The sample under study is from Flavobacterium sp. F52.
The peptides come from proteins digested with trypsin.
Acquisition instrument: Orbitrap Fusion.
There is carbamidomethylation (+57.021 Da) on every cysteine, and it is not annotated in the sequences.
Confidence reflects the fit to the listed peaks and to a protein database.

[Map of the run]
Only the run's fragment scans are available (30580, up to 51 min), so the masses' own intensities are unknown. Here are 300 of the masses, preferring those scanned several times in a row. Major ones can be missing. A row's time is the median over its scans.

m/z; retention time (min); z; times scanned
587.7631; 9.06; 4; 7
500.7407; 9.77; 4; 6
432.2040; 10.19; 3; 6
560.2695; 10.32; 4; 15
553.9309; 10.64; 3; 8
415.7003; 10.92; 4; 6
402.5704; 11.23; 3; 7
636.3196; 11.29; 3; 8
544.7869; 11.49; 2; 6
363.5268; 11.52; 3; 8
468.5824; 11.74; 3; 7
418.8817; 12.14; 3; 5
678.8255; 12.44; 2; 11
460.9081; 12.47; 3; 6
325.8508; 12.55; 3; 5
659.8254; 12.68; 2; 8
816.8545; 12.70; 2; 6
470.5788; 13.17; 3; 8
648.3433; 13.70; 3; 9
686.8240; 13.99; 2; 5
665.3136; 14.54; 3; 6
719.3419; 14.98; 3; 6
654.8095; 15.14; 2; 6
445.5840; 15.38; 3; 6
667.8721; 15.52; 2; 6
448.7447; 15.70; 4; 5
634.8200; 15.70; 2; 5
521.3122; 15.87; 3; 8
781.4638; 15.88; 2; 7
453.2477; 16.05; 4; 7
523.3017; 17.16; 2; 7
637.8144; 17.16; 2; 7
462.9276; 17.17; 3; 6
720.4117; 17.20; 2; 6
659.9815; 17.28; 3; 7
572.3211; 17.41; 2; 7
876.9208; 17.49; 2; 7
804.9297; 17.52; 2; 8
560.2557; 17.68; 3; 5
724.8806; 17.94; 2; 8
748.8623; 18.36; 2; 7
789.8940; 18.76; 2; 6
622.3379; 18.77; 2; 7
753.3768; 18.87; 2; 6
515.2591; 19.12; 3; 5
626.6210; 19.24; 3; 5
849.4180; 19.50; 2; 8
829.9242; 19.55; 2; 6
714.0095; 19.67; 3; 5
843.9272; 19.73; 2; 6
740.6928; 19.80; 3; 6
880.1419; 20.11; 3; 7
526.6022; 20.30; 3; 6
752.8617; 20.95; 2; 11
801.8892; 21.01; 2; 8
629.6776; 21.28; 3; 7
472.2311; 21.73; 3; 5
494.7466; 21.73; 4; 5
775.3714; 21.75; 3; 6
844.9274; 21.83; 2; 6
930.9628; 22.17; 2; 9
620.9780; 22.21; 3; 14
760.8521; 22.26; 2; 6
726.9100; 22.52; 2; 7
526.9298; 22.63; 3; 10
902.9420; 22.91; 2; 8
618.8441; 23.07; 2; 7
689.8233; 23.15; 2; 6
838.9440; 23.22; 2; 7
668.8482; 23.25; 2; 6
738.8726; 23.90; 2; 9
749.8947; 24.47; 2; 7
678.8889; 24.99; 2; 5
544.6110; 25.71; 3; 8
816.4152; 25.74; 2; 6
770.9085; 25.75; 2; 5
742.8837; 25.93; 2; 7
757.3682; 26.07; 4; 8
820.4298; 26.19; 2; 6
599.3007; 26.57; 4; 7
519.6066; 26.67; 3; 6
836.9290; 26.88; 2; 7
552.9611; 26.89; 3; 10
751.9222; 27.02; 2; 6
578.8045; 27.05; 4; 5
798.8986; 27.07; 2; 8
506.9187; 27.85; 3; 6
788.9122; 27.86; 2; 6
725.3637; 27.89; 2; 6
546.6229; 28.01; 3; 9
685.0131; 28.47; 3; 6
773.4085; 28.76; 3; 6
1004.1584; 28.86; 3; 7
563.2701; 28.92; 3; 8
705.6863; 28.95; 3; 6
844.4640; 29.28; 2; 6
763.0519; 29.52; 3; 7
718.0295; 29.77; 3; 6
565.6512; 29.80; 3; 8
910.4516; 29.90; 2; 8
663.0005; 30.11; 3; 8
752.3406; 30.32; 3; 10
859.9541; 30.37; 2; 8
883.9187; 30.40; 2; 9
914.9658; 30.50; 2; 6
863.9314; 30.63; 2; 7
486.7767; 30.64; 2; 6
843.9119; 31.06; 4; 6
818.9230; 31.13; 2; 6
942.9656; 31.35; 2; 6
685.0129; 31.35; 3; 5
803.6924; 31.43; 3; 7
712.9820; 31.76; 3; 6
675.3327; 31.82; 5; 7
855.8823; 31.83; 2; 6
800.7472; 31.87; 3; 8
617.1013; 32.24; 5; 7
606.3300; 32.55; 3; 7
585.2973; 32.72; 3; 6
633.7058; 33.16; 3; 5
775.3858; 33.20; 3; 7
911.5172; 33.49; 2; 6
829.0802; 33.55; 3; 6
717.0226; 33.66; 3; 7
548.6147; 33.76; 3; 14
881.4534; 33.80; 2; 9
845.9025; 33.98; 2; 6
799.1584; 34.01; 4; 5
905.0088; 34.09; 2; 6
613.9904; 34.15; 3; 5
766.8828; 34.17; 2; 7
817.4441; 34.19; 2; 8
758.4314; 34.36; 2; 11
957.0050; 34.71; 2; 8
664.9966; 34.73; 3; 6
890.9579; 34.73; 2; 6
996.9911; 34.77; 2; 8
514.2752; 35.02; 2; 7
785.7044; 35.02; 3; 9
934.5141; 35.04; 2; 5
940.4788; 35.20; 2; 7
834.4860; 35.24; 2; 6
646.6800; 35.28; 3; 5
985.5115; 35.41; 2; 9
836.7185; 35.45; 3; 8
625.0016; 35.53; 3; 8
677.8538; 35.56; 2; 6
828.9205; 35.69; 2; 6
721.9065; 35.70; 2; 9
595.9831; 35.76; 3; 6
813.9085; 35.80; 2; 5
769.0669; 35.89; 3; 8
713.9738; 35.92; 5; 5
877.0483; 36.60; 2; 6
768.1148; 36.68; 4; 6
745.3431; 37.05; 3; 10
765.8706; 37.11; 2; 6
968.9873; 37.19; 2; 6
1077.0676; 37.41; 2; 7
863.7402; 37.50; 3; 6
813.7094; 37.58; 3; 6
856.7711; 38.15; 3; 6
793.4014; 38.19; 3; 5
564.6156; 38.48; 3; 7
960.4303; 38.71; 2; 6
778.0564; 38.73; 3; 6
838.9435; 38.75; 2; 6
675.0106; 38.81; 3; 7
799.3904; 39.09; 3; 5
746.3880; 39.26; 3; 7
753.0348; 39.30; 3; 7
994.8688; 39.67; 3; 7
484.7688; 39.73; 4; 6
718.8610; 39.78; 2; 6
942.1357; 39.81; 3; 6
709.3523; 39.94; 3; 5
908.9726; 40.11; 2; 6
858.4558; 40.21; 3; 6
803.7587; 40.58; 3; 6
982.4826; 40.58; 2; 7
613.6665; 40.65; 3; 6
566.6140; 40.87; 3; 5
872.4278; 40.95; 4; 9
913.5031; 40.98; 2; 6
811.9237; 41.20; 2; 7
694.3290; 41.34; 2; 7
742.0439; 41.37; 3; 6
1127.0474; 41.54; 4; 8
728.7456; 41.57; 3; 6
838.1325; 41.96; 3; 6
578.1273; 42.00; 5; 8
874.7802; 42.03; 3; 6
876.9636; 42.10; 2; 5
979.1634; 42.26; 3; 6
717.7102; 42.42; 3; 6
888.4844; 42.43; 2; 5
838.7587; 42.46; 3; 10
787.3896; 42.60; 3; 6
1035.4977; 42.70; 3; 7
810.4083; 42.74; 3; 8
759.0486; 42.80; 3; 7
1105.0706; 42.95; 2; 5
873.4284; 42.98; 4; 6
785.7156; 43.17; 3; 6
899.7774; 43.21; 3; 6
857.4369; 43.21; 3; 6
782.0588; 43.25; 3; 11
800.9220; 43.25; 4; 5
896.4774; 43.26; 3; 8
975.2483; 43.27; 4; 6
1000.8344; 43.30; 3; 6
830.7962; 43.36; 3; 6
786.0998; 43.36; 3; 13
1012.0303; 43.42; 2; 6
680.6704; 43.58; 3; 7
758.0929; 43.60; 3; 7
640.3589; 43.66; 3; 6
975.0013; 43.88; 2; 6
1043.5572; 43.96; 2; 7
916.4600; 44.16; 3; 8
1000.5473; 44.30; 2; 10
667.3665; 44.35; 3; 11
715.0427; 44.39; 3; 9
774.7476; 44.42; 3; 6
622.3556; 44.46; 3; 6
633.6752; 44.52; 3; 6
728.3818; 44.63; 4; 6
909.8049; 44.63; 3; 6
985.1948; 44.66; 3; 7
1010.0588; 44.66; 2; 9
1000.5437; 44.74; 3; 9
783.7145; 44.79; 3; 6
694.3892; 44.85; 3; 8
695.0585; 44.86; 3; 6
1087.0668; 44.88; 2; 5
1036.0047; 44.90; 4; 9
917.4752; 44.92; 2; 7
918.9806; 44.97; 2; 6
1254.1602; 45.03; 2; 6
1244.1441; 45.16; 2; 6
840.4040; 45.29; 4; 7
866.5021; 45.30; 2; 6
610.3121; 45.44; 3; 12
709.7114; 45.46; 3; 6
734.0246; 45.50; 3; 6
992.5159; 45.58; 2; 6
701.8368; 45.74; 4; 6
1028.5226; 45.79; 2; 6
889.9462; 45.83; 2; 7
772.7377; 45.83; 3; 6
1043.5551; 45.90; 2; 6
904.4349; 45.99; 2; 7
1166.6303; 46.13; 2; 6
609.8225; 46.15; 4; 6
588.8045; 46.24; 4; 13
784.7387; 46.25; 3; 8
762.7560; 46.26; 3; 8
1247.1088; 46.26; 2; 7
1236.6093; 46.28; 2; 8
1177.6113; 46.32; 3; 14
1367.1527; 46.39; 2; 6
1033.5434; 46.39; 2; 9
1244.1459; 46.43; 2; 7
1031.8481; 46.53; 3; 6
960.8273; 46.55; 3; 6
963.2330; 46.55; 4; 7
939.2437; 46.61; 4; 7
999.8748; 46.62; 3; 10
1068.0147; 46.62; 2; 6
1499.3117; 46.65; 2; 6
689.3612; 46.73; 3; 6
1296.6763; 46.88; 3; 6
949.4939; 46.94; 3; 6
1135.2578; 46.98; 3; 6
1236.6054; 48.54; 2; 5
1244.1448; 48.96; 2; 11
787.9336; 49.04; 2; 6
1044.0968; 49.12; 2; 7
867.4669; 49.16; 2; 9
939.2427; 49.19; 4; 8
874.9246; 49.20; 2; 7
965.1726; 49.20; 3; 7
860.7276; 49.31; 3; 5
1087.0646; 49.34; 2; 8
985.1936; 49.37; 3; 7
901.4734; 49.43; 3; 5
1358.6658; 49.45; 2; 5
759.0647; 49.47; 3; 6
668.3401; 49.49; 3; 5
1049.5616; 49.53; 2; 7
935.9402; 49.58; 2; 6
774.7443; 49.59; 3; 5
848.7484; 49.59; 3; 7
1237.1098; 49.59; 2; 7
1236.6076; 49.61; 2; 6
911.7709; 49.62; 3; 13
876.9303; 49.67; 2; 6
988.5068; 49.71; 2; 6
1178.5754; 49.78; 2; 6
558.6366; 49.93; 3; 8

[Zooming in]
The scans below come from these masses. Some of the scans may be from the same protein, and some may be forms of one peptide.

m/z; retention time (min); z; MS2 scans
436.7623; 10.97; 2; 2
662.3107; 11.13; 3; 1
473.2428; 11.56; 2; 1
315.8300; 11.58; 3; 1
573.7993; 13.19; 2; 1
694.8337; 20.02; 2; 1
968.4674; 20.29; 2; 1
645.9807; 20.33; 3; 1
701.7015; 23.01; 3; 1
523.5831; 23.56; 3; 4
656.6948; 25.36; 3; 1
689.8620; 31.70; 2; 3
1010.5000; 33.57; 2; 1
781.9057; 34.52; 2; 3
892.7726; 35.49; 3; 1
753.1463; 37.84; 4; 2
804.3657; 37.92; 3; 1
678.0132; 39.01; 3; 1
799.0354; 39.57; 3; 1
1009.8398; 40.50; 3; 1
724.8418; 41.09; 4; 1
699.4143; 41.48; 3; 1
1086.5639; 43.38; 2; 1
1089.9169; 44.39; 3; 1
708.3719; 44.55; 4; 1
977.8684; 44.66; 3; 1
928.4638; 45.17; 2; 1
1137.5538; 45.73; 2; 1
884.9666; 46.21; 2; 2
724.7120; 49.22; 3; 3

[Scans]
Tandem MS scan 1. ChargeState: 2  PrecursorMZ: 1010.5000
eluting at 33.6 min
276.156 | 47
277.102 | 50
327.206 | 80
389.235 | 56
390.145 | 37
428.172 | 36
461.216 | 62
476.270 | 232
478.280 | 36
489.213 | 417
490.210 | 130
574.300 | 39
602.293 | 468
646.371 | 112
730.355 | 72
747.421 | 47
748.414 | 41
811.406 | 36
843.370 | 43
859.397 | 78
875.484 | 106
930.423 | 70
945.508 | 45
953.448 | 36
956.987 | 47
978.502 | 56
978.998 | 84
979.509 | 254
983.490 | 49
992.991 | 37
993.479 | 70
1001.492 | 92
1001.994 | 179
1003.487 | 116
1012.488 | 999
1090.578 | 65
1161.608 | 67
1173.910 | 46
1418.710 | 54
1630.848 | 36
Hits:
#1 M(ox)QNVIQEASQQTGLSLEK (99%)
Fragment assignments: y2 at 276.156 | y3 at 389.235 | b3 at 390.145 | a4 at 461.216 | y4 at 476.270 | b4 at 489.213 | a5 at 574.300 | b5 at 602.293 | y6 at 646.371 | b6 at 730.355 | y7 at 747.421 | b7 at 859.397 | y8 at 875.484 | b8 at 930.423 | precursor-CH4SO 2+ at 978.502 | precursor-CH4SO 2+ iso1 at 978.998 | precursor-H2O 2+ at 1001.492 | precursor-NH3 2+ at 1001.994 | y10 at 1090.578 | y11 at 1161.608 | y13 at 1418.710 | y15 at 1630.848

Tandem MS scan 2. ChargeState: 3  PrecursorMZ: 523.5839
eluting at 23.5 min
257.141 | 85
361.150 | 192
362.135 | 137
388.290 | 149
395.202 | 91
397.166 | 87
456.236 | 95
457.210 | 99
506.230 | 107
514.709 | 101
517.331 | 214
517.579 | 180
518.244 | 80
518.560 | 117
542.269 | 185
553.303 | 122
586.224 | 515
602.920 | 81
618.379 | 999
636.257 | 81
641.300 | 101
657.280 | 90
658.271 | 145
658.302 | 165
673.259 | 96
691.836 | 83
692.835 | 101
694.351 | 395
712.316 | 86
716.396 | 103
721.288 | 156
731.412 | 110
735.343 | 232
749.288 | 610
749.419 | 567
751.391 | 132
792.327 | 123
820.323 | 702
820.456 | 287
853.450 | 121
Hits:
#1 GEHFDYAMTELKK (99%)
Fragment assignments: int. MTE at 362.135 | y3 at 388.290 | y4 at 517.331 | precursor-H2O 3+ at 517.579 | b5 at 586.224 | y5 at 618.379 | y11 2+ at 691.836 | a6 at 721.288 | y6-H2O at 731.412 | b6 at 749.288 | y6 at 749.419 | a7 at 792.327 | b7 at 820.323 | y7 at 820.456

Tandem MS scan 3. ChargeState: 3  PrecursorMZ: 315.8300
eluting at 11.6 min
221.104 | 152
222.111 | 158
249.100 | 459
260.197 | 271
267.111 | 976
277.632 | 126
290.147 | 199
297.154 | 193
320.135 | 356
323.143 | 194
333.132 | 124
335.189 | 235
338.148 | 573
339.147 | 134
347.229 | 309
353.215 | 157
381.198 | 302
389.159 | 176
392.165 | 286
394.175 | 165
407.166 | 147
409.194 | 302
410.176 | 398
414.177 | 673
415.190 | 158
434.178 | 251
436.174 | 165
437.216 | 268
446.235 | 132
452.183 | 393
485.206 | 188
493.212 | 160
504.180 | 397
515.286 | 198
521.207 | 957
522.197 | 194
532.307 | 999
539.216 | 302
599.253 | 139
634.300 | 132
Hits:
#1 FEHANSLK (99%)
From: Uncharacterized protein (SAMN02927916_2682, A0ABY0LTB6, Flavobacterium anhuiense)
Fragment assignments: y2 at 260.197 | int. EHA-H2O at 320.135 | int. HAN at 323.143 | y6 2+ at 335.189 | int. EHA at 338.148 | y3 at 347.229 | int. HANS at 410.176 | b3 at 414.177 | b4 at 485.206 | y5-NH3 at 515.286 | y5 at 532.307 | b5 at 599.253

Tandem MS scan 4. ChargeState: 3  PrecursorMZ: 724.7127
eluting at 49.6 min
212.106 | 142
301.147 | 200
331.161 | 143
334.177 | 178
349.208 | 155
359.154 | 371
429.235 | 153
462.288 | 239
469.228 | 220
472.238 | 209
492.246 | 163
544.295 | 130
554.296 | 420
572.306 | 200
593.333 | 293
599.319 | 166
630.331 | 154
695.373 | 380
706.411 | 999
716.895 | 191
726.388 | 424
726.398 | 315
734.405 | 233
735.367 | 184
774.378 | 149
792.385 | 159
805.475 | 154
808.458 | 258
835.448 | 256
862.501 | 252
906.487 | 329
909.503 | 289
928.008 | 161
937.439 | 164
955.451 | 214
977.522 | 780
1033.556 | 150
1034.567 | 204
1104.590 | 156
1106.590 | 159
Hits:
#1 GATASALYGYLAGNGVLMITTK (99%)
Fragment assignments: b3-H2O at 212.106 | b4 at 301.147 | int. ATAS at 331.161 | int. LYG at 334.177 | y3 at 349.208 | y4 at 462.288 | y11-NH3 2+ at 544.295 | b7-H2O at 554.296 | b7 at 572.306 | y5 at 593.333 | y6 at 706.411 | b8 at 735.367 | b9-H2O at 774.378 | b9 at 792.385 | y7 at 805.475 | y8 at 862.501 | b10-H2O at 937.439 | b10 at 955.451 | y10 at 1033.556 | y11 at 1104.590
Looks chimeric with: TQEIAATSSTVNVK (2+), giving b3 at 359.154 | b4 at 472.238 | y7 at 734.405 | y8 at 835.448 | y9 at 906.487 | y10 at 977.522

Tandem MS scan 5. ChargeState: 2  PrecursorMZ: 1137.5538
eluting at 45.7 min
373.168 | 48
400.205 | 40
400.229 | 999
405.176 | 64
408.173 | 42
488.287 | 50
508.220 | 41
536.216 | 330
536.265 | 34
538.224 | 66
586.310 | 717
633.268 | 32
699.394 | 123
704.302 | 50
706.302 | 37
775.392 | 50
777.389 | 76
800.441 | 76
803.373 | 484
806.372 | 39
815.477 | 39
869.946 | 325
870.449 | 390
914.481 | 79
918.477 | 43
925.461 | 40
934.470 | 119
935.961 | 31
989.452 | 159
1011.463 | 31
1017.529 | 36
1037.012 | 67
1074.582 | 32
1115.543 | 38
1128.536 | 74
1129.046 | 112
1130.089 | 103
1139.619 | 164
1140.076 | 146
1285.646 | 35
Hits:
#1 AMGFEPAVWEELNTIWPQR (99%)
From: Uncharacterized protein (SAMN02927916_2682, A0ABY0LTB6, Flavobacterium anhuiense)
Fragment assignments: y3 at 400.229 | a5 at 508.220 | b5 at 536.216 | y4 at 586.310 | b6 at 633.268 | y5 at 699.394 | b7 at 704.302 | y12-NH3 2+ at 777.389 | y6 at 800.441 | b8 at 803.373 | y14 2+ at 869.946 | y14 2+ iso1 at 870.449 | y7 at 914.481 | y15-H2O 2+ at 925.461 | y15 2+ at 934.470 | b9 at 989.452 | precursor-H2O 2+ at 1128.536 | precursor-NH3 2+ at 1129.046 | y10 at 1285.646

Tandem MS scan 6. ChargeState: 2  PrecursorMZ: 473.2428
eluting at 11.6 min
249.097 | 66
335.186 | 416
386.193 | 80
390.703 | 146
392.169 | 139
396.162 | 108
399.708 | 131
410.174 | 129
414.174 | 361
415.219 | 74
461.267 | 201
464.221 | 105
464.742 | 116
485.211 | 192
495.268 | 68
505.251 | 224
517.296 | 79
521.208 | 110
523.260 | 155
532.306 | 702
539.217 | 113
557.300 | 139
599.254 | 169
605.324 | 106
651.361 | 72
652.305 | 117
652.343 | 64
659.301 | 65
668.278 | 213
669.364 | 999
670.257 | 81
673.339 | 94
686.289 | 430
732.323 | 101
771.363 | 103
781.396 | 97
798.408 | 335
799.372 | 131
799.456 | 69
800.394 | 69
The same neutral mass as scan 3, in a different charge state and at about the same time. Recurring here: scan 3's b3, b4, b5, y5 and y6 2+.
Hits:
#1 FEHANSLK (99%)
From: Uncharacterized protein (SAMN02927916_2682, A0ABY0LTB6, Flavobacterium anhuiense)
Fragment assignments: y6 2+ at 335.186 | y7-H2O 2+ at 390.703 | b3-H2O at 396.162 | y7 2+ at 399.708 | int. HANS at 410.174 | b3 at 414.174 | y4 at 461.267 | b4 at 485.211 | y5 at 532.306 | b5 at 599.254 | y6-H2O at 651.361 | y6-NH3 at 652.343 | b6-H2O at 668.278 | y6 at 669.364 | b6 at 686.289 | y7 at 798.408 | b7 at 799.372

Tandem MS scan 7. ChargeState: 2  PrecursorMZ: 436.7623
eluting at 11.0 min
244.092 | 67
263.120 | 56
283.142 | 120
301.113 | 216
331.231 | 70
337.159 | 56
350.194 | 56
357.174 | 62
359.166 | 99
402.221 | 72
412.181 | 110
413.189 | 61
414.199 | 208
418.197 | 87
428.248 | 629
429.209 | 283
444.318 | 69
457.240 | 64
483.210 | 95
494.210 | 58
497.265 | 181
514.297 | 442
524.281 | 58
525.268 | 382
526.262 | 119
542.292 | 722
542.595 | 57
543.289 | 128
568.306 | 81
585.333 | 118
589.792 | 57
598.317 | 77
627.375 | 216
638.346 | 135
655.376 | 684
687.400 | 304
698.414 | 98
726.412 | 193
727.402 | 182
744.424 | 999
Hits:
#1 KGNEIIAK (99%)
Fragment assignments: int. NE at 244.092 | b3-NH3 at 283.142 | int. GNE at 301.113 | y3 at 331.231 | int. NEI at 357.174 | b4-NH3 at 412.181 | int. GNEI at 414.199 | precursor-NH3 2+ at 428.248 | b4 at 429.209 | y4 at 444.318 | a5 at 514.297 | b5-H2O at 524.281 | b5-NH3 at 525.268 | b5 at 542.292 | b6-NH3 at 638.346 | b6 at 655.376 | y6 at 687.400 | a7 at 698.414 | b7 at 726.412 | y7-NH3 at 727.402 | y7 at 744.424

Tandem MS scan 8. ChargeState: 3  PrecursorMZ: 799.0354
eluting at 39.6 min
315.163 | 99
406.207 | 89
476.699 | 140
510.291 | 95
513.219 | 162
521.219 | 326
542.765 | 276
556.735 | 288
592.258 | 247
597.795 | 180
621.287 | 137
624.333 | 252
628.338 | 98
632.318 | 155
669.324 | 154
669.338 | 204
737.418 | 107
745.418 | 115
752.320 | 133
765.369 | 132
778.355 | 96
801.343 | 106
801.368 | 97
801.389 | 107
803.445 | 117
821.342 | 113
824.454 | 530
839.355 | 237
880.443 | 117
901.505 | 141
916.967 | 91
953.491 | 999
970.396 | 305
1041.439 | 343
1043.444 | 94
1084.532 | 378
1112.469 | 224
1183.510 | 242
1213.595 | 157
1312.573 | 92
Hits:
#1 KYAEEMSMAAAQMESLNSLYK (99%)
Fragment assignments: int. SLN at 315.163 | b8-H2O 2+ at 476.699 | y4 at 510.291 | b9 2+ at 521.219 | y9 2+ at 542.765 | b10 2+ at 556.735 | b11 2+ at 592.258 | y10-H2O 2+ at 597.795 | b5 at 621.287 | y5 at 624.333 | y12-NH3 2+ at 669.324 | y6 at 737.418 | b6 at 752.320 | b7-H2O at 821.342 | y7 at 824.454 | b7 at 839.355 | y8 at 953.491 | b8 at 970.396 | b9 at 1041.439 | y9 at 1084.532 | b10 at 1112.469 | b11 at 1183.510

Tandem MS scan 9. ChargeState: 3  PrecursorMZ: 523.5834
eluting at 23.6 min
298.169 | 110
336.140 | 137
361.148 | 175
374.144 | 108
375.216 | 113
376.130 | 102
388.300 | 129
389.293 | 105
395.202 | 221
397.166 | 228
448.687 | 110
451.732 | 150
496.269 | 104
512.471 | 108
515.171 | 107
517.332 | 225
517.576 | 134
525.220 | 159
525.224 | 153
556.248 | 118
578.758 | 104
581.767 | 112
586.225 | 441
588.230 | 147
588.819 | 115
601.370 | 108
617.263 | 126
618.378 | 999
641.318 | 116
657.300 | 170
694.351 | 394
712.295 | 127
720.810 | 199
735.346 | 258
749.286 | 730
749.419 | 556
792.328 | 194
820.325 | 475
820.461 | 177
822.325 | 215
The same precursor as scan 2 and at about the same time. The peaks in common include that scan's b5, b6, b7, y4, y5, y6 and y7.
Hits:
#1 GEHFDYAMTELKK (90%)
Fragment assignments: y6 2+ at 375.216 | y4 at 517.332 | precursor-H2O 3+ at 517.576 | b5 at 586.225 | y5 at 618.378 | b6 at 749.286 | y6 at 749.419 | a7 at 792.328 | b7 at 820.325 | y7 at 820.461

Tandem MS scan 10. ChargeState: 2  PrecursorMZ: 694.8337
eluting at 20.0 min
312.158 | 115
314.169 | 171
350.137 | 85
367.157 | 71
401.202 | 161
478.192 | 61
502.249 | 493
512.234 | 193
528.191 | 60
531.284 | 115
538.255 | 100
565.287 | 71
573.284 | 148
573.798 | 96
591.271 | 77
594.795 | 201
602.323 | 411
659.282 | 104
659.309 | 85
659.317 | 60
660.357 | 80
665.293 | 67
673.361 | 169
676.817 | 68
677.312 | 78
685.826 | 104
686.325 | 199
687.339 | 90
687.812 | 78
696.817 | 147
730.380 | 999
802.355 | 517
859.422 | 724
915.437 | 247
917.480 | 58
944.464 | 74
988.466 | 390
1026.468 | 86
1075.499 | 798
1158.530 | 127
Hits:
#1 AEISEEGAANLER (99%)
From: Uncharacterized protein (SAMN02927916_2682, A0ABY0LTB6, Flavobacterium anhuiense)
Fragment assignments: b3 at 314.169 | b4 at 401.202 | b5-H2O at 512.234 | y4 at 531.284 | y10 2+ at 538.255 | y11 2+ at 594.795 | y5 at 602.323 | b6 at 659.282 | y12 2+ at 659.317 | y6 at 673.361 | precursor-H2O 2+ at 685.826 | precursor-NH3 2+ at 686.325 | y7 at 730.380 | y8 at 859.422 | y9 at 988.466 | y10 at 1075.499

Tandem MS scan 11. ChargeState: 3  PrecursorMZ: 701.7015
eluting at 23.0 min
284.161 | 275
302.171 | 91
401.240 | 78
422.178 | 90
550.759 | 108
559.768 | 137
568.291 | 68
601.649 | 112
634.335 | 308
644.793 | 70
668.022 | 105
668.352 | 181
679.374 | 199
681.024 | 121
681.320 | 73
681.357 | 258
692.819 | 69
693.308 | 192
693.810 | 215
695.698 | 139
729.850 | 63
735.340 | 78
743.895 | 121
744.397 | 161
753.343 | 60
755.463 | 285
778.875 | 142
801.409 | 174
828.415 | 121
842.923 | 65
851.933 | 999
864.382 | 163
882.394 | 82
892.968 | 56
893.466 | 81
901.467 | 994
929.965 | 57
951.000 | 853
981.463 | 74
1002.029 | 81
Hits:
#1 TTVVTDEHSYSKPELAVVK (90%)
Fragment assignments: b3-H2O at 284.161 | b3 at 302.171 | b4 at 401.240 | y17 3+ at 634.335 | y18 3+ at 668.022 | y18 3+ iso1 at 668.352 | y12 2+ at 679.374 | precursor-H2O 3+ at 695.698 | y13 2+ at 743.895 | y13 2+ iso1 at 744.397 | y7 at 755.463 | y14 2+ at 801.409 | y15-H2O 2+ at 842.923 | y15 2+ at 851.933 | y16 2+ at 901.467 | y17 2+ at 951.000

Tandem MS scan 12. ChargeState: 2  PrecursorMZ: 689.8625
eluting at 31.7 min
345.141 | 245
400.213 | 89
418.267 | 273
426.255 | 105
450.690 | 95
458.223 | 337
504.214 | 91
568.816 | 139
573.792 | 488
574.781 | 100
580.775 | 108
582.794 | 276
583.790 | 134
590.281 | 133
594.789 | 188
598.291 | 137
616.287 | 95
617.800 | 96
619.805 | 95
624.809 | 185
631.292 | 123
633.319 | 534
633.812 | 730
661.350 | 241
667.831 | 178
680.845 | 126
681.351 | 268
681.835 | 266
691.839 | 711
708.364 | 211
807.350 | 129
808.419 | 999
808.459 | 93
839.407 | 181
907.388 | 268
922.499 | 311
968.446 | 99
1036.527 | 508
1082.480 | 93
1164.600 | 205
Hits:
#1 ITQDIFNESLAK (99%)
From: Lipopolysaccharide-assembly (BB050_00775, A0AAC9D1J7, Flavobacterium anhuiense)
Fragment assignments: int. TQD at 345.141 | y4 at 418.267 | b4 at 458.223 | y10-H2O 2+ at 573.792 | y10 2+ at 582.794 | y11-NH3 2+ at 624.809 | y11 2+ at 633.319 | y6 at 661.350 | precursor-NH3 2+ at 681.351 | y7 at 808.419 | y9 at 1036.527 | y10 at 1164.600

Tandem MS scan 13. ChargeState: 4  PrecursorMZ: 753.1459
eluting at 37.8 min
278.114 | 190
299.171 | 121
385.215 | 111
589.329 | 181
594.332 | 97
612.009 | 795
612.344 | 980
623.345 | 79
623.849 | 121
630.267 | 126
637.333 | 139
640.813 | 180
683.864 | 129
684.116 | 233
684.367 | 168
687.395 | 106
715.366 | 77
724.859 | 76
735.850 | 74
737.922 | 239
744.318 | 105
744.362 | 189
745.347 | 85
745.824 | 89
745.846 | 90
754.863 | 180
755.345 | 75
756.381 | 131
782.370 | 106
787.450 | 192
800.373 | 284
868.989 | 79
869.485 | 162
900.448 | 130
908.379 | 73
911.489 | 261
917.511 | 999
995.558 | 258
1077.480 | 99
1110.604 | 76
Hits:
#1 YNPSSAATDLGVPYVTKPEGALLAQYKR (90%)
Fragment assignments: b2 at 278.114 | int. PYVTK at 589.329 | y4 at 594.332 | y16 3+ at 612.009 | y16 3+ iso1 at 612.344 | y11 2+ at 623.345 | y11 2+ iso1 at 623.849 | y26 4+ at 683.864 | y26 4+ iso1 at 684.116 | y26 4+ iso2 at 684.367 | y12 2+ at 687.395 | y13 2+ at 737.922 | y14 2+ at 787.450 | y15 2+ at 868.989 | y15 2+ iso1 at 869.485 | y26 3+ at 911.489 | y16 2+ at 917.511 | y18 2+ at 995.558 | b11 at 1077.480

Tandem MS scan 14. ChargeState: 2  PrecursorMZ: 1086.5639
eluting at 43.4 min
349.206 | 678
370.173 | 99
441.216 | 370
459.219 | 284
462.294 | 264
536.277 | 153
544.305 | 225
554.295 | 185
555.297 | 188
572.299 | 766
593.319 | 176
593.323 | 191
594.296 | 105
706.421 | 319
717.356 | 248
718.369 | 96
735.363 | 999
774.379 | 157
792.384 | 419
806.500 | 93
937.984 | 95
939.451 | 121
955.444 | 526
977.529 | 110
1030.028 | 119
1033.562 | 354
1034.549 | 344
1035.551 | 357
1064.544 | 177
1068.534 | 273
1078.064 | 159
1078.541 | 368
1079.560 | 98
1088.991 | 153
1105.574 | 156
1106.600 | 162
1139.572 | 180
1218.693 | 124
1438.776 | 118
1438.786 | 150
Same neutral mass as scan 4, in a different charge state, but 6 min earlier. The peaks in common include that scan's b8, b9, b10, y3, y4, y5, y6 and y10.
Hits:
#1 GATASALYGYLAGNGVLMITTK (99%)
Fragment assignments: y3 at 349.206 | b5-H2O at 370.173 | b6-H2O at 441.216 | b6 at 459.219 | y4 at 462.294 | a7 at 544.305 | b7-H2O at 554.295 | b7 at 572.299 | y5 at 593.323 | y6 at 706.421 | b8-H2O at 717.356 | b8 at 735.363 | b9-H2O at 774.379 | b9 at 792.384 | b10 at 955.444 | y10 at 1033.562 | b11 at 1068.534 | precursor-NH3 2+ at 1078.064 | b12 at 1139.572

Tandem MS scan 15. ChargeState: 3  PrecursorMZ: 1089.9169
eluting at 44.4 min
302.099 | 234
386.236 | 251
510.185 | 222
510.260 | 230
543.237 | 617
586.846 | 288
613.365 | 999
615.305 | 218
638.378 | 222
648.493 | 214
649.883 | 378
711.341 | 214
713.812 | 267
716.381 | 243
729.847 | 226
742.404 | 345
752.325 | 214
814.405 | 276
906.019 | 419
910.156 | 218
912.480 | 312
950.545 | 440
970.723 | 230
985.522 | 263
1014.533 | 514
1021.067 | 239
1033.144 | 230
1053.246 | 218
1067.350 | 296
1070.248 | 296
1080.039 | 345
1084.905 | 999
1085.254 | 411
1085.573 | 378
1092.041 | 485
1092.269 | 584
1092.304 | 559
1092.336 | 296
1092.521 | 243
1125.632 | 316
Hits:
#1 NLAEDGEKLASTVELGLTESLGGKIEPIQQK (60%)
Fragment assignments: int. EDG at 302.099 | b5 at 543.237 | y5 at 613.365 | b12 2+ at 615.305 | y6 at 742.404 | b16 2+ at 814.405 | y17 2+ at 906.019 | b18-H2O 2+ at 912.480

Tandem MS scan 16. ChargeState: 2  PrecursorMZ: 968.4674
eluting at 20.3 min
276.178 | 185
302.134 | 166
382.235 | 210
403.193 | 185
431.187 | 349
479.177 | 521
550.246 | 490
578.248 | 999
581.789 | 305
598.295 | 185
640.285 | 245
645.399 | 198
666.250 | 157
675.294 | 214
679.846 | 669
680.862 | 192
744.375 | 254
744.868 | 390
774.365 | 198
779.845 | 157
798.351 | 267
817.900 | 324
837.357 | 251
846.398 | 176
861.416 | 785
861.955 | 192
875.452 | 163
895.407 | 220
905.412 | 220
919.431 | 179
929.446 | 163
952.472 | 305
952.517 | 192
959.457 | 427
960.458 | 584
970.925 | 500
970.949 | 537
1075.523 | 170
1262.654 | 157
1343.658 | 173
Hits:
#1 VDSFEPVSSNNDLKEQK (99%)
Fragment assignments: b3 at 302.134 | b4-H2O at 431.187 | int. DSFE at 479.177 | a5 at 550.246 | b5 at 578.248 | y10 2+ at 581.789 | y5 at 645.399 | b6 at 675.294 | y12 2+ at 679.846 | y13 2+ at 744.375 | b7 at 774.365 | y14 2+ at 817.900 | b8 at 861.416 | b16 2+ at 895.407 | precursor-H2O 2+ at 959.457 | y9 at 1075.523

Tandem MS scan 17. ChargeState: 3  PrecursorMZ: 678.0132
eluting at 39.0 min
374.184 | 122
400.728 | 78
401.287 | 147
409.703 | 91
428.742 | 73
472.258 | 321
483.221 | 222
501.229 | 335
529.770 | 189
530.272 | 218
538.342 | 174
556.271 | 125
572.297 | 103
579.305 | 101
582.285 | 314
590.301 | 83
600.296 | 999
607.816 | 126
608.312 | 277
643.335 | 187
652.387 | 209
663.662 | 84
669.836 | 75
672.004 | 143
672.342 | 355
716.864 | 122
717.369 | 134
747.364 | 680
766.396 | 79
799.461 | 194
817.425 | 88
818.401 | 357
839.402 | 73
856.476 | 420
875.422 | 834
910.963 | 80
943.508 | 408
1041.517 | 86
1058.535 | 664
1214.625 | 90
Hits:
#1 TLSSLGISPSDHVVVYDDK (40%)
From: 3-mercaptopyruvate sulfurtransferase (sseA, A0AAC9D036, Flavobacterium anhuiense), if the peptide is right
Fragment assignments: precursor-H2O 3+ at 672.004 | precursor-NH3 3+ at 672.342 | b9 at 856.476 | b10 at 943.508 | b11 at 1058.535

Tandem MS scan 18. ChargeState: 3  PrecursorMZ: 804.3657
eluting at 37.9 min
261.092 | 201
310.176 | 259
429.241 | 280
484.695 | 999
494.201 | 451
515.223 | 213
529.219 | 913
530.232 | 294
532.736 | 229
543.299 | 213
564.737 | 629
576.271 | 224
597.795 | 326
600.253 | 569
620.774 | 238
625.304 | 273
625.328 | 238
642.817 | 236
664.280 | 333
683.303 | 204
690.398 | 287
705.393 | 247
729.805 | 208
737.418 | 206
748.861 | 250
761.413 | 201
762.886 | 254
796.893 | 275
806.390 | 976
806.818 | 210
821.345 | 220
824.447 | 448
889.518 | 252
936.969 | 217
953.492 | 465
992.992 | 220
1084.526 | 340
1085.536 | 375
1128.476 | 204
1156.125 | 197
Against scan 8, the neutral mass is about 15.99 Da heavier. The peaks in common include that scan's y6, y7, y8 and y9. Shifted by that mass, divided by the ion's charge: scan 8's b9 2+ to 529.219, b10 to 1128.476, b10 2+ to 564.737, b11 2+ to 600.253.
Hits:
#1 KYAEEMSM(ox)AAAQMESLNSLYK (75%)
#2 KYAEEM(ox)SMAAAQMESLNSLYK (15%)
Same sequence; the site is what is uncertain.
Fragment assignments for the first candidate: int. EM at 261.092 | y2 at 310.176 | b8-H2O 2+ at 484.695 | b9 2+ at 529.219 | b10 2+ at 564.737 | y10-H2O 2+ at 597.795 | b11 2+ at 600.253 | b12 2+ at 664.280 | b13 2+ at 729.805 | y6 at 737.418 | b7-H2O at 821.345 | y7 at 824.447 | y8 at 953.492 | y9 at 1084.526 | y9 iso1 at 1085.536 | b10 at 1128.476

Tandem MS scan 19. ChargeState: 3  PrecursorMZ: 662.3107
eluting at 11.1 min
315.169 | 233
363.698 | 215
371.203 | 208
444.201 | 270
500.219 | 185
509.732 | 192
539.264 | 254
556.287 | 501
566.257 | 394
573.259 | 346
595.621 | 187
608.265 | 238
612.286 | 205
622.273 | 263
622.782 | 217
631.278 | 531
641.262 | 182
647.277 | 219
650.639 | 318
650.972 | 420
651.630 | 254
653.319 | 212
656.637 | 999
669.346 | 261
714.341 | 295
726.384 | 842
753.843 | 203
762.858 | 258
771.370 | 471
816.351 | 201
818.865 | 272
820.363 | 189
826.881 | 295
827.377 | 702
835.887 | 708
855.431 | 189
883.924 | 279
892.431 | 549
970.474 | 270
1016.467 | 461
Hits:
#1 SNLENKNTDNEGINASHK (99%)
Fragment assignments: b3 at 315.169 | y7 2+ at 363.698 | y3 at 371.203 | b4 at 444.201 | b9-NH3 2+ at 500.219 | y5-NH3 at 539.264 | y5 at 556.287 | precursor-NH3 3+ at 656.637 | y13 2+ at 714.341 | y7 at 726.384 | y14-NH3 2+ at 762.858 | y14 2+ at 771.370 | y15-H2O 2+ at 826.881 | y15-NH3 2+ at 827.377 | y15 2+ at 835.887 | y8 at 855.431 | y16-NH3 2+ at 883.924 | y16 2+ at 892.431 | b9 at 1016.467

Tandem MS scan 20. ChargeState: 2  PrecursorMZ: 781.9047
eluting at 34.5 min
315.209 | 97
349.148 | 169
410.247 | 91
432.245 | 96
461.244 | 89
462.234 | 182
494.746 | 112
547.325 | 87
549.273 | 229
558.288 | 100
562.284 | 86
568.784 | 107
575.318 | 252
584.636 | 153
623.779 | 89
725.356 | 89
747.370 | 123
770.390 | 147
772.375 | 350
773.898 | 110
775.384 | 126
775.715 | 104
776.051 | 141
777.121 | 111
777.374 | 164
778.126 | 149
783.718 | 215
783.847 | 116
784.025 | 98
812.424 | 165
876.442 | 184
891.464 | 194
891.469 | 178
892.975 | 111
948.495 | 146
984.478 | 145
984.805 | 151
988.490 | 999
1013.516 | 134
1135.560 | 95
Hits:
#1 ILSNFPESLTDAQK (90%)
Fragment assignments: int. SNF at 349.148 | b4-H2O at 410.247 | y4 at 461.244 | int. LSNF at 462.234 | y9 2+ at 494.746 | a5 at 547.325 | b5-NH3 at 558.288 | y5 at 562.284 | b5 at 575.318 | y13 2+ at 725.356 | y9 at 988.490 | y10 at 1135.560

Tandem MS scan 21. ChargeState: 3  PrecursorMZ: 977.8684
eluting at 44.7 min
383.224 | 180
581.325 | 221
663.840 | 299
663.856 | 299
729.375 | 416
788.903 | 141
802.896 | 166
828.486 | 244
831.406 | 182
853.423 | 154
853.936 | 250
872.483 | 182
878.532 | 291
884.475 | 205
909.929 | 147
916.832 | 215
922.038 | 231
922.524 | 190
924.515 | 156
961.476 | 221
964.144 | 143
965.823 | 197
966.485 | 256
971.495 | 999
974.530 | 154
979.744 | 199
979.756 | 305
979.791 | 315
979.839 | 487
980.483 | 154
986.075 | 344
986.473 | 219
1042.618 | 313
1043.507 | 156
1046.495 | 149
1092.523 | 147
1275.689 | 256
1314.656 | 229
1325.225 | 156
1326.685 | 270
Hits: unidentified

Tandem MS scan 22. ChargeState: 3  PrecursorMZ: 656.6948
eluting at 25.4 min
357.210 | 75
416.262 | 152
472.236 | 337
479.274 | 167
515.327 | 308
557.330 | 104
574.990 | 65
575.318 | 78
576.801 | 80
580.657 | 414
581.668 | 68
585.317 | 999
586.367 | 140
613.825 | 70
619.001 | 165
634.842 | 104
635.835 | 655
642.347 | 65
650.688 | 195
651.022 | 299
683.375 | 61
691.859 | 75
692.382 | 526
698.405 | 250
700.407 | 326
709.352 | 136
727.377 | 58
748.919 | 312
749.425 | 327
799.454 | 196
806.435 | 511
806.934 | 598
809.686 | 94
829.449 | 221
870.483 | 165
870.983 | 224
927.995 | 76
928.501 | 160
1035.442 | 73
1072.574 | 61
Hits:
#1 LDKDIITPDKENAVALGR (99%)
Fragment assignments: b3 at 357.210 | y4 at 416.262 | b4 at 472.236 | y9 2+ at 479.274 | y5 at 515.327 | a5 at 557.330 | y11-NH3 2+ at 576.801 | y16 3+ at 580.657 | b5 at 585.317 | y6 at 586.367 | y17 3+ at 619.001 | b11 2+ at 634.842 | y12 2+ at 635.835 | precursor-H2O 3+ at 650.688 | precursor-NH3 3+ at 651.022 | y7-NH3 at 683.375 | b12 2+ at 691.859 | y13 2+ at 692.382 | b6 at 698.405 | y7 at 700.407 | b13 2+ at 727.377 | y14 2+ at 748.919 | y14 2+ iso1 at 749.425 | b7 at 799.454 | y15 2+ at 806.435 | y15 2+ iso1 at 806.934 | y8 at 829.449 | y16 2+ at 870.483 | y16 2+ iso1 at 870.983 | y17 2+ at 927.995 | y17 2+ iso1 at 928.501 | y10 at 1072.574

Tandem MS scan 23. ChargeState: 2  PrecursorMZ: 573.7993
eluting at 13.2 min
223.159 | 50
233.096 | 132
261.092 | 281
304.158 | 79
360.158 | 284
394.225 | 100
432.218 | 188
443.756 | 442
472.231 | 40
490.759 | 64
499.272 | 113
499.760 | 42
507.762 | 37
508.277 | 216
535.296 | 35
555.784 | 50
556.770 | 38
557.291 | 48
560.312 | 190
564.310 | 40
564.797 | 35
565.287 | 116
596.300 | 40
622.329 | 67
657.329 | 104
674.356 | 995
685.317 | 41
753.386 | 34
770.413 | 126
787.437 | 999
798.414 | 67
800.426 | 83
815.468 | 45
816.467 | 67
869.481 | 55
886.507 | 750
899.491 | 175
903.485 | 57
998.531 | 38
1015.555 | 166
Hits:
#1 MEVLNKQER (99%)
Fragment assignments: a2 at 233.096 | b2 at 261.092 | y2 at 304.158 | b3 at 360.158 | y6 2+ at 394.225 | y3 at 432.218 | y7 2+ at 443.756 | y8-H2O 2+ at 499.272 | y8-NH3 2+ at 499.760 | y8 2+ at 508.277 | y4 at 560.312 | precursor-H2O 2+ at 564.797 | precursor-NH3 2+ at 565.287 | y5-NH3 at 657.329 | y5 at 674.356 | y6-NH3 at 770.413 | y6 at 787.437 | y7-NH3 at 869.481 | y7 at 886.507 | y8-NH3 at 998.531 | y8 at 1015.555

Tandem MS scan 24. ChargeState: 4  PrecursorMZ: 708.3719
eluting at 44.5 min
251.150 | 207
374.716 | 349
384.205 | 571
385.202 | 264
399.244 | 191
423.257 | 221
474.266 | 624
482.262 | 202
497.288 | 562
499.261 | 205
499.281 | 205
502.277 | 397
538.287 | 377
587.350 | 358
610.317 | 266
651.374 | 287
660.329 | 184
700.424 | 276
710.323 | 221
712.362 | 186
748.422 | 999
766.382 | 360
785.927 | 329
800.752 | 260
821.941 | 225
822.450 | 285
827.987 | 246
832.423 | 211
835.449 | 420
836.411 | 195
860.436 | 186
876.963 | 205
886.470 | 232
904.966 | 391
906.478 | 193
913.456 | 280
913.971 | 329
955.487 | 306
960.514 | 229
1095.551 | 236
Hits: unknown
Seems to contain ions of: FVHIPGDLDYILHFASPASPIDYLK (4+), giving b3 at 384.205 | y3 at 423.257 | b4 at 497.288 | y4 at 538.287 | y5 at 651.374 | y6 at 748.422

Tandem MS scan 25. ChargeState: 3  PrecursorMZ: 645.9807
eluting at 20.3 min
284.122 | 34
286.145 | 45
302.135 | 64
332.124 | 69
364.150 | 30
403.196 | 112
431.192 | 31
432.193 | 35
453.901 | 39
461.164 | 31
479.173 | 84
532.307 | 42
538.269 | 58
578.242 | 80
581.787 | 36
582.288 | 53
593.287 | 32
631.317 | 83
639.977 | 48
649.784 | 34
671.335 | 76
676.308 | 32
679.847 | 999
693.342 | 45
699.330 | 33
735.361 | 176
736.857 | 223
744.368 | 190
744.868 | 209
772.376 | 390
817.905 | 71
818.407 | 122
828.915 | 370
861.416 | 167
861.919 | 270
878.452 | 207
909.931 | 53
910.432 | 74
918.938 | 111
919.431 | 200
The same neutral mass as scan 16, in a different charge state and at about the same time. Shared peaks include that scan's b3, b5, y10 2+, y12 2+, y13 2+ and y14 2+.
Hits:
#1 VDSFEPVSSNNDLKEQK (99%)
Fragment assignments: b3-H2O at 284.122 | b3 at 302.135 | int. SFE at 364.150 | b4-H2O at 431.192 | int. DSFE at 479.173 | y4 at 532.307 | y9 2+ at 538.269 | b5 at 578.242 | y10 2+ at 581.787 | y11 2+ at 631.317 | precursor-H2O 3+ at 639.977 | y12-NH3 2+ at 671.335 | y12 2+ at 679.847 | y13-H2O 2+ at 735.361 | y13 2+ at 744.368 | y13 2+ iso1 at 744.868 | y14 2+ at 817.905 | y14 2+ iso1 at 818.407 | y15 2+ at 861.416 | y15 2+ iso1 at 861.919 | y16-H2O 2+ at 909.931 | y16-H2O 2+ iso1 at 910.432 | y16 2+ at 918.938

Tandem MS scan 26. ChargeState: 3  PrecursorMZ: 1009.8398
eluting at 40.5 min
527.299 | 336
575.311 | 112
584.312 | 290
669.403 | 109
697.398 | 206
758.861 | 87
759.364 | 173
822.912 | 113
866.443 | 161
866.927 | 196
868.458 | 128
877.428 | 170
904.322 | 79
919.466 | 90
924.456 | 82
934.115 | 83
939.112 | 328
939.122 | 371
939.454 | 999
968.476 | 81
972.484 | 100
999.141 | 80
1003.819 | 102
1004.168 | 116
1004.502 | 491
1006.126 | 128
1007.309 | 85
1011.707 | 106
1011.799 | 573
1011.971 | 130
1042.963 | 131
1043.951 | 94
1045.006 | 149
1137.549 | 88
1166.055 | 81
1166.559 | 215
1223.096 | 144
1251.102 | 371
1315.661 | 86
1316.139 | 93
Hits:
#1 LVWQGIGNAEIDSKPDNPEEFINNSIK (90%)
Fragment assignments: b4 at 527.299 | y5 at 575.311 | b5 at 584.312 | a6 at 669.403 | b6 at 697.398 | y13 2+ at 758.861 | y14 2+ at 822.912 | y15 2+ at 866.443 | b8 at 868.458 | b17 2+ at 919.466 | y25 3+ at 939.122 | y25 3+ iso1 at 939.454 | precursor-H2O 3+ at 1003.819 | precursor-NH3 3+ at 1004.168 | y18 2+ at 1045.006 | y20 2+ at 1137.549 | y21 2+ at 1166.055 | y21 2+ iso1 at 1166.559 | y23 2+ at 1251.102

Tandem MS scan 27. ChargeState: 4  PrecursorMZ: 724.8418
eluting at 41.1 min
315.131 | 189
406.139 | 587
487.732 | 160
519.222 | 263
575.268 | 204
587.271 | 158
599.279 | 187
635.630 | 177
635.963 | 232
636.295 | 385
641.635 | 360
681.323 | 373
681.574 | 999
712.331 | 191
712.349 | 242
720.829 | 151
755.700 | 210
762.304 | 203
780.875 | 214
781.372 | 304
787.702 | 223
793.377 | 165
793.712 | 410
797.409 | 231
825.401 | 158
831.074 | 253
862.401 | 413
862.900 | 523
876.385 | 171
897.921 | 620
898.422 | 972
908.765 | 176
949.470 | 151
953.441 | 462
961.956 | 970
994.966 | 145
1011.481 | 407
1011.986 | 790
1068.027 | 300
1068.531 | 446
Hits:
#1 SSCAINELVQAYDDHFSAELNQTKR (90%)
Fragment assignments: b4 at 406.139 | b5 at 519.222 | y14 3+ at 575.268 | y16 3+ at 641.635 | y23 4+ at 681.323 | y23 4+ iso1 at 681.574 | y18 3+ at 712.349 | b7 at 762.304 | y13 2+ at 780.875 | y13 2+ iso1 at 781.372 | y20 3+ at 793.377 | y20 3+ iso1 at 793.712 | y21 3+ at 831.074 | y14 2+ at 862.401 | y14 2+ iso1 at 862.900 | y15 2+ at 897.921 | y15 2+ iso1 at 898.422 | y16-NH3 2+ at 953.441 | y16 2+ at 961.956 | y17 2+ at 1011.481 | y17 2+ iso1 at 1011.986 | y18 2+ at 1068.027 | y18 2+ iso1 at 1068.531

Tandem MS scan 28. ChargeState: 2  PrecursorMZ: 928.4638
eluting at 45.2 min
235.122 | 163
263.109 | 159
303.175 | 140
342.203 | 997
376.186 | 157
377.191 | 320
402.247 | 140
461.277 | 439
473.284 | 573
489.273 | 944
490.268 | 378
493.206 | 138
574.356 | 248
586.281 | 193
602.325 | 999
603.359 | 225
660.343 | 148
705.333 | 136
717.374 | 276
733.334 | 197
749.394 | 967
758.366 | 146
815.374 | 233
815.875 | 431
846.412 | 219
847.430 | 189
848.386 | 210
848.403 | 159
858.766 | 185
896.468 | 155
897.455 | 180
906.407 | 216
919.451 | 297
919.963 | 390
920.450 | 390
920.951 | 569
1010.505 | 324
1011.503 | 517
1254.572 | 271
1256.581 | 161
Hits:
#1 LIDFLDENFFEAVQR (99%)
Fragment assignments: y2 at 303.175 | b3 at 342.203 | int. IDF at 376.186 | y3 at 402.247 | a4 at 461.277 | y4 at 473.284 | b4 at 489.273 | y5 at 602.325 | b6 at 717.374 | y6 at 749.394 | y13 2+ at 815.374 | y13 2+ iso1 at 815.875 | b7 at 846.412 | y7 at 896.468 | precursor-H2O 2+ at 919.451 | precursor-NH3 2+ at 919.963 | y8 at 1010.505 | y10 at 1254.572

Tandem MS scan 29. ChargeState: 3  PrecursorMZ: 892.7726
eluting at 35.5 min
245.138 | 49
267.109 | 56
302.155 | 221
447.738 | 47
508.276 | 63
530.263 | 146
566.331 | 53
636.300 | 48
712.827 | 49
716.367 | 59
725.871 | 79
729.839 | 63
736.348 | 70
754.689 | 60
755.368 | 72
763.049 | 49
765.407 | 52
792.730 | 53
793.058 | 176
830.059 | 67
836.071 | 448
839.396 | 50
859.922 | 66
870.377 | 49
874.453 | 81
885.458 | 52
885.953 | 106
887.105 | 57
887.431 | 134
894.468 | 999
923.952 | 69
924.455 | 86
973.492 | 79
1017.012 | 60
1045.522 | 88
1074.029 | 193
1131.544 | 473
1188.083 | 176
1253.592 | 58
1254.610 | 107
Hits:
#1 GIMLN(deam)GGSVQHMSQLTQQEKDVFK (99%)
Fragment assignments: b3 at 302.155 | y4 at 508.276 | b5 at 530.263 | b14-NH3 2+ at 712.827 | y12 2+ at 725.871 | y6 at 765.407 | y22 3+ at 836.071 | y14 2+ at 859.922 | precursor-NH3 3+ at 887.105 | y15 2+ at 923.952 | y15 2+ iso1 at 924.455 | y16 2+ at 973.492 | y17 2+ at 1017.012 | y18 2+ at 1045.522 | y19 2+ at 1074.029 | y20 2+ at 1131.544 | y21 2+ at 1188.083 | y22 2+ at 1253.592

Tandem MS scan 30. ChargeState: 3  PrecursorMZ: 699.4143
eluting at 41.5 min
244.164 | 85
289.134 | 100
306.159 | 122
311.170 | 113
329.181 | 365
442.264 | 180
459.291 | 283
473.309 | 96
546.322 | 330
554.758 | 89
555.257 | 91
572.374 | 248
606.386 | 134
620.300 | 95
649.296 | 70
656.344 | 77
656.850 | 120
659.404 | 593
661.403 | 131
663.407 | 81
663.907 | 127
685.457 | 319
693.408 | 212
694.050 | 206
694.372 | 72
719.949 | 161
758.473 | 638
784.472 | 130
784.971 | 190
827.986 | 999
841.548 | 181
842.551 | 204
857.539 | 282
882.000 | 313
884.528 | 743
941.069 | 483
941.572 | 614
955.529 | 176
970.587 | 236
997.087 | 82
Hits:
#1 NTLISELNKIEGVIVTKPK (99%)
Fragment assignments: y2 at 244.164 | b3-H2O at 311.170 | b3 at 329.181 | b4 at 442.264 | y4 at 473.309 | y5 at 572.374 | y11 2+ at 606.386 | b12 2+ at 656.850 | y12 2+ at 663.407 | y12 2+ iso1 at 663.907 | y6 at 685.457 | precursor-H2O 3+ at 693.408 | y13 2+ at 719.949 | y14 2+ at 784.472 | y14 2+ iso1 at 784.971 | y15 2+ at 827.986 | y8 at 841.548 | y16 2+ at 884.528 | y17 2+ at 941.069 | y17 2+ iso1 at 941.572 | y9 at 970.587
Looks chimeric with: WFSDLKDFSLVVISPSKK (3+), giving y4 at 459.291 | y5 at 546.322 | b5 at 649.296 | y6 at 659.404 | y7 at 758.473 | y8 at 857.539

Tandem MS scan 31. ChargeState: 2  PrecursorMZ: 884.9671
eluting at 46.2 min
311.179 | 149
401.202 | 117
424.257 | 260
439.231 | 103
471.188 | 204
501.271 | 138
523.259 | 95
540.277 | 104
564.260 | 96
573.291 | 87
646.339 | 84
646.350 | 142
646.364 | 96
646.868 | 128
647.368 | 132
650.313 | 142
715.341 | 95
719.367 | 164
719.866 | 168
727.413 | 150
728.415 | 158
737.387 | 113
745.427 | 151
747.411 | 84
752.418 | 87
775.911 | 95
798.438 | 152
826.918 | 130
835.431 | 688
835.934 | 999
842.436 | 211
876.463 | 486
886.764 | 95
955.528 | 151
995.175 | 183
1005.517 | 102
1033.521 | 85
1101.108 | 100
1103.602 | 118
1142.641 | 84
Hits:
#1 VPNLNEFIDYYILR (90%)
Fragment assignments: b4 at 424.257 | int. PNLN at 439.231 | b6-NH3 at 650.313 | int. PNLNEF at 715.341 | y5 at 727.413 | y13-NH3 2+ at 826.918 | y13 2+ at 835.431 | y13 2+ iso1 at 835.934 | y6 at 842.436 | precursor-NH3 2+ at 876.463 | y7 at 955.528

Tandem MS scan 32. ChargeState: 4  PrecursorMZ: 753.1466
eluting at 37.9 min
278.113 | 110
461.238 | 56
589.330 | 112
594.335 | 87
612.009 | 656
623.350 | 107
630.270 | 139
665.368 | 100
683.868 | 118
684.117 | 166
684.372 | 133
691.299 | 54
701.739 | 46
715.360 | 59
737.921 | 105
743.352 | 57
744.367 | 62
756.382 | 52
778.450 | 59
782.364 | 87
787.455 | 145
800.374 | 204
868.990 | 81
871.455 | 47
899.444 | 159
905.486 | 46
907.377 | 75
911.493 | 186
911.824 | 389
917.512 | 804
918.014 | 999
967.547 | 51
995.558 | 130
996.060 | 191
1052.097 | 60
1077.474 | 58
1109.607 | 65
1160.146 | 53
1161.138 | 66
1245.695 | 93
The same precursor as scan 13 and at about the same time. Recurring here: that scan's y13 2+, y14 2+, y15 2+, y16 2+, y16 3+, y18 2+, y26 3+ and y26 4+.
Hits:
#1 YNPSSAATDLGVPYVTKPEGALLAQYKR (99%)
Fragment assignments: b2 at 278.113 | int. PYVT at 461.238 | int. PYVTK at 589.330 | y4 at 594.335 | y16 3+ at 612.009 | y11 2+ at 623.350 | y5 at 665.368 | y26 4+ at 683.868 | y26 4+ iso1 at 684.117 | y26 4+ iso2 at 684.372 | b7 at 691.299 | y19 3+ at 701.739 | y13 2+ at 737.921 | y6 at 778.450 | y14 2+ at 787.455 | y15 2+ at 868.990 | b9 at 907.377 | y26 3+ at 911.493 | y26 3+ iso1 at 911.824 | y16 2+ at 917.512 | y16 2+ iso1 at 918.014 | y18 2+ at 995.558 | y18 2+ iso1 at 996.060 | y19 2+ at 1052.097 | b11 at 1077.474 | y20 2+ at 1109.607 | y21 2+ at 1160.146 | y11 at 1245.695

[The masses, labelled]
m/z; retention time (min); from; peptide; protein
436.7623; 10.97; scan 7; KGNEIIAK; -
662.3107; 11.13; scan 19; SNLENKNTDNEGINASHK; -
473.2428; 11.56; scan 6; FEHANSLK; Uncharacterized protein (A0ABY0LTB6)
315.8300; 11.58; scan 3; FEHANSLK; Uncharacterized protein (A0ABY0LTB6)
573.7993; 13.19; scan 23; MEVLNKQER; -
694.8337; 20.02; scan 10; AEISEEGAANLER; Uncharacterized protein (A0ABY0LTB6)
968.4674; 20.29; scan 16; VDSFEPVSSNNDLKEQK; -
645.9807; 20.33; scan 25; VDSFEPVSSNNDLKEQK; -
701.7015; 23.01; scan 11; TTVVTDEHSYSKPELAVVK; -
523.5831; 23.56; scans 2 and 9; GEHFDYAMTELKK; -
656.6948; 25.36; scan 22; LDKDIITPDKENAVALGR; -
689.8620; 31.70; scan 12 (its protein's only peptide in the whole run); ITQDIFNESLAK; Lipopolysaccharide-assembly (A0AAC9D1J7) (rests on one peptide)
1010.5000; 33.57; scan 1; M(ox)QNVIQEASQQTGLSLEK; -
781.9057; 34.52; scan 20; ILSNFPESLTDAQK; -
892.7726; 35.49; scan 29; GIMLN(deam)GGSVQHMSQLTQQEKDVFK; -
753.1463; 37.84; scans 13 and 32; YNPSSAATDLGVPYVTKPEGALLAQYKR; -
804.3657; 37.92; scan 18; KYAEEMSM(ox)AAAQMESLNSLYK (site uncertain); -
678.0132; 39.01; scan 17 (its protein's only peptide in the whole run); TLSSLGISPSDHVVVYDDK (only a guess); sseA, if the peptide is right (rests on one peptide)
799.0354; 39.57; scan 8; KYAEEMSMAAAQMESLNSLYK; -
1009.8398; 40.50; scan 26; LVWQGIGNAEIDSKPDNPEEFINNSIK; -
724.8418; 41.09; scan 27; SSCAINELVQAYDDHFSAELNQTKR; -
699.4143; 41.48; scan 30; NTLISELNKIEGVIVTKPK; -
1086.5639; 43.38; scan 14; GATASALYGYLAGNGVLMITTK; -
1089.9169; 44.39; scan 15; NLAEDGEKLASTVELGLTESLGGKIEPIQQK (uncertain); -
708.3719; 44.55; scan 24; unlabelled; -
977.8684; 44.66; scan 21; unlabelled; -
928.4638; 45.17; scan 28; LIDFLDENFFEAVQR; -
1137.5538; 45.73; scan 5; AMGFEPAVWEELNTIWPQR; Uncharacterized protein (A0ABY0LTB6)
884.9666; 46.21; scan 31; VPNLNEFIDYYILR; -
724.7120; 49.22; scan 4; GATASALYGYLAGNGVLMITTK; -

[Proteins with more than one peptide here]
- Scans 3, 5, 6 and 10: 3 peptides of Uncharacterized protein (SAMN02927916_2682, A0ABY0LTB6, Flavobacterium anhuiense). These scans cover residues 109-116, 165-183 and 214-226 of its 318 residues.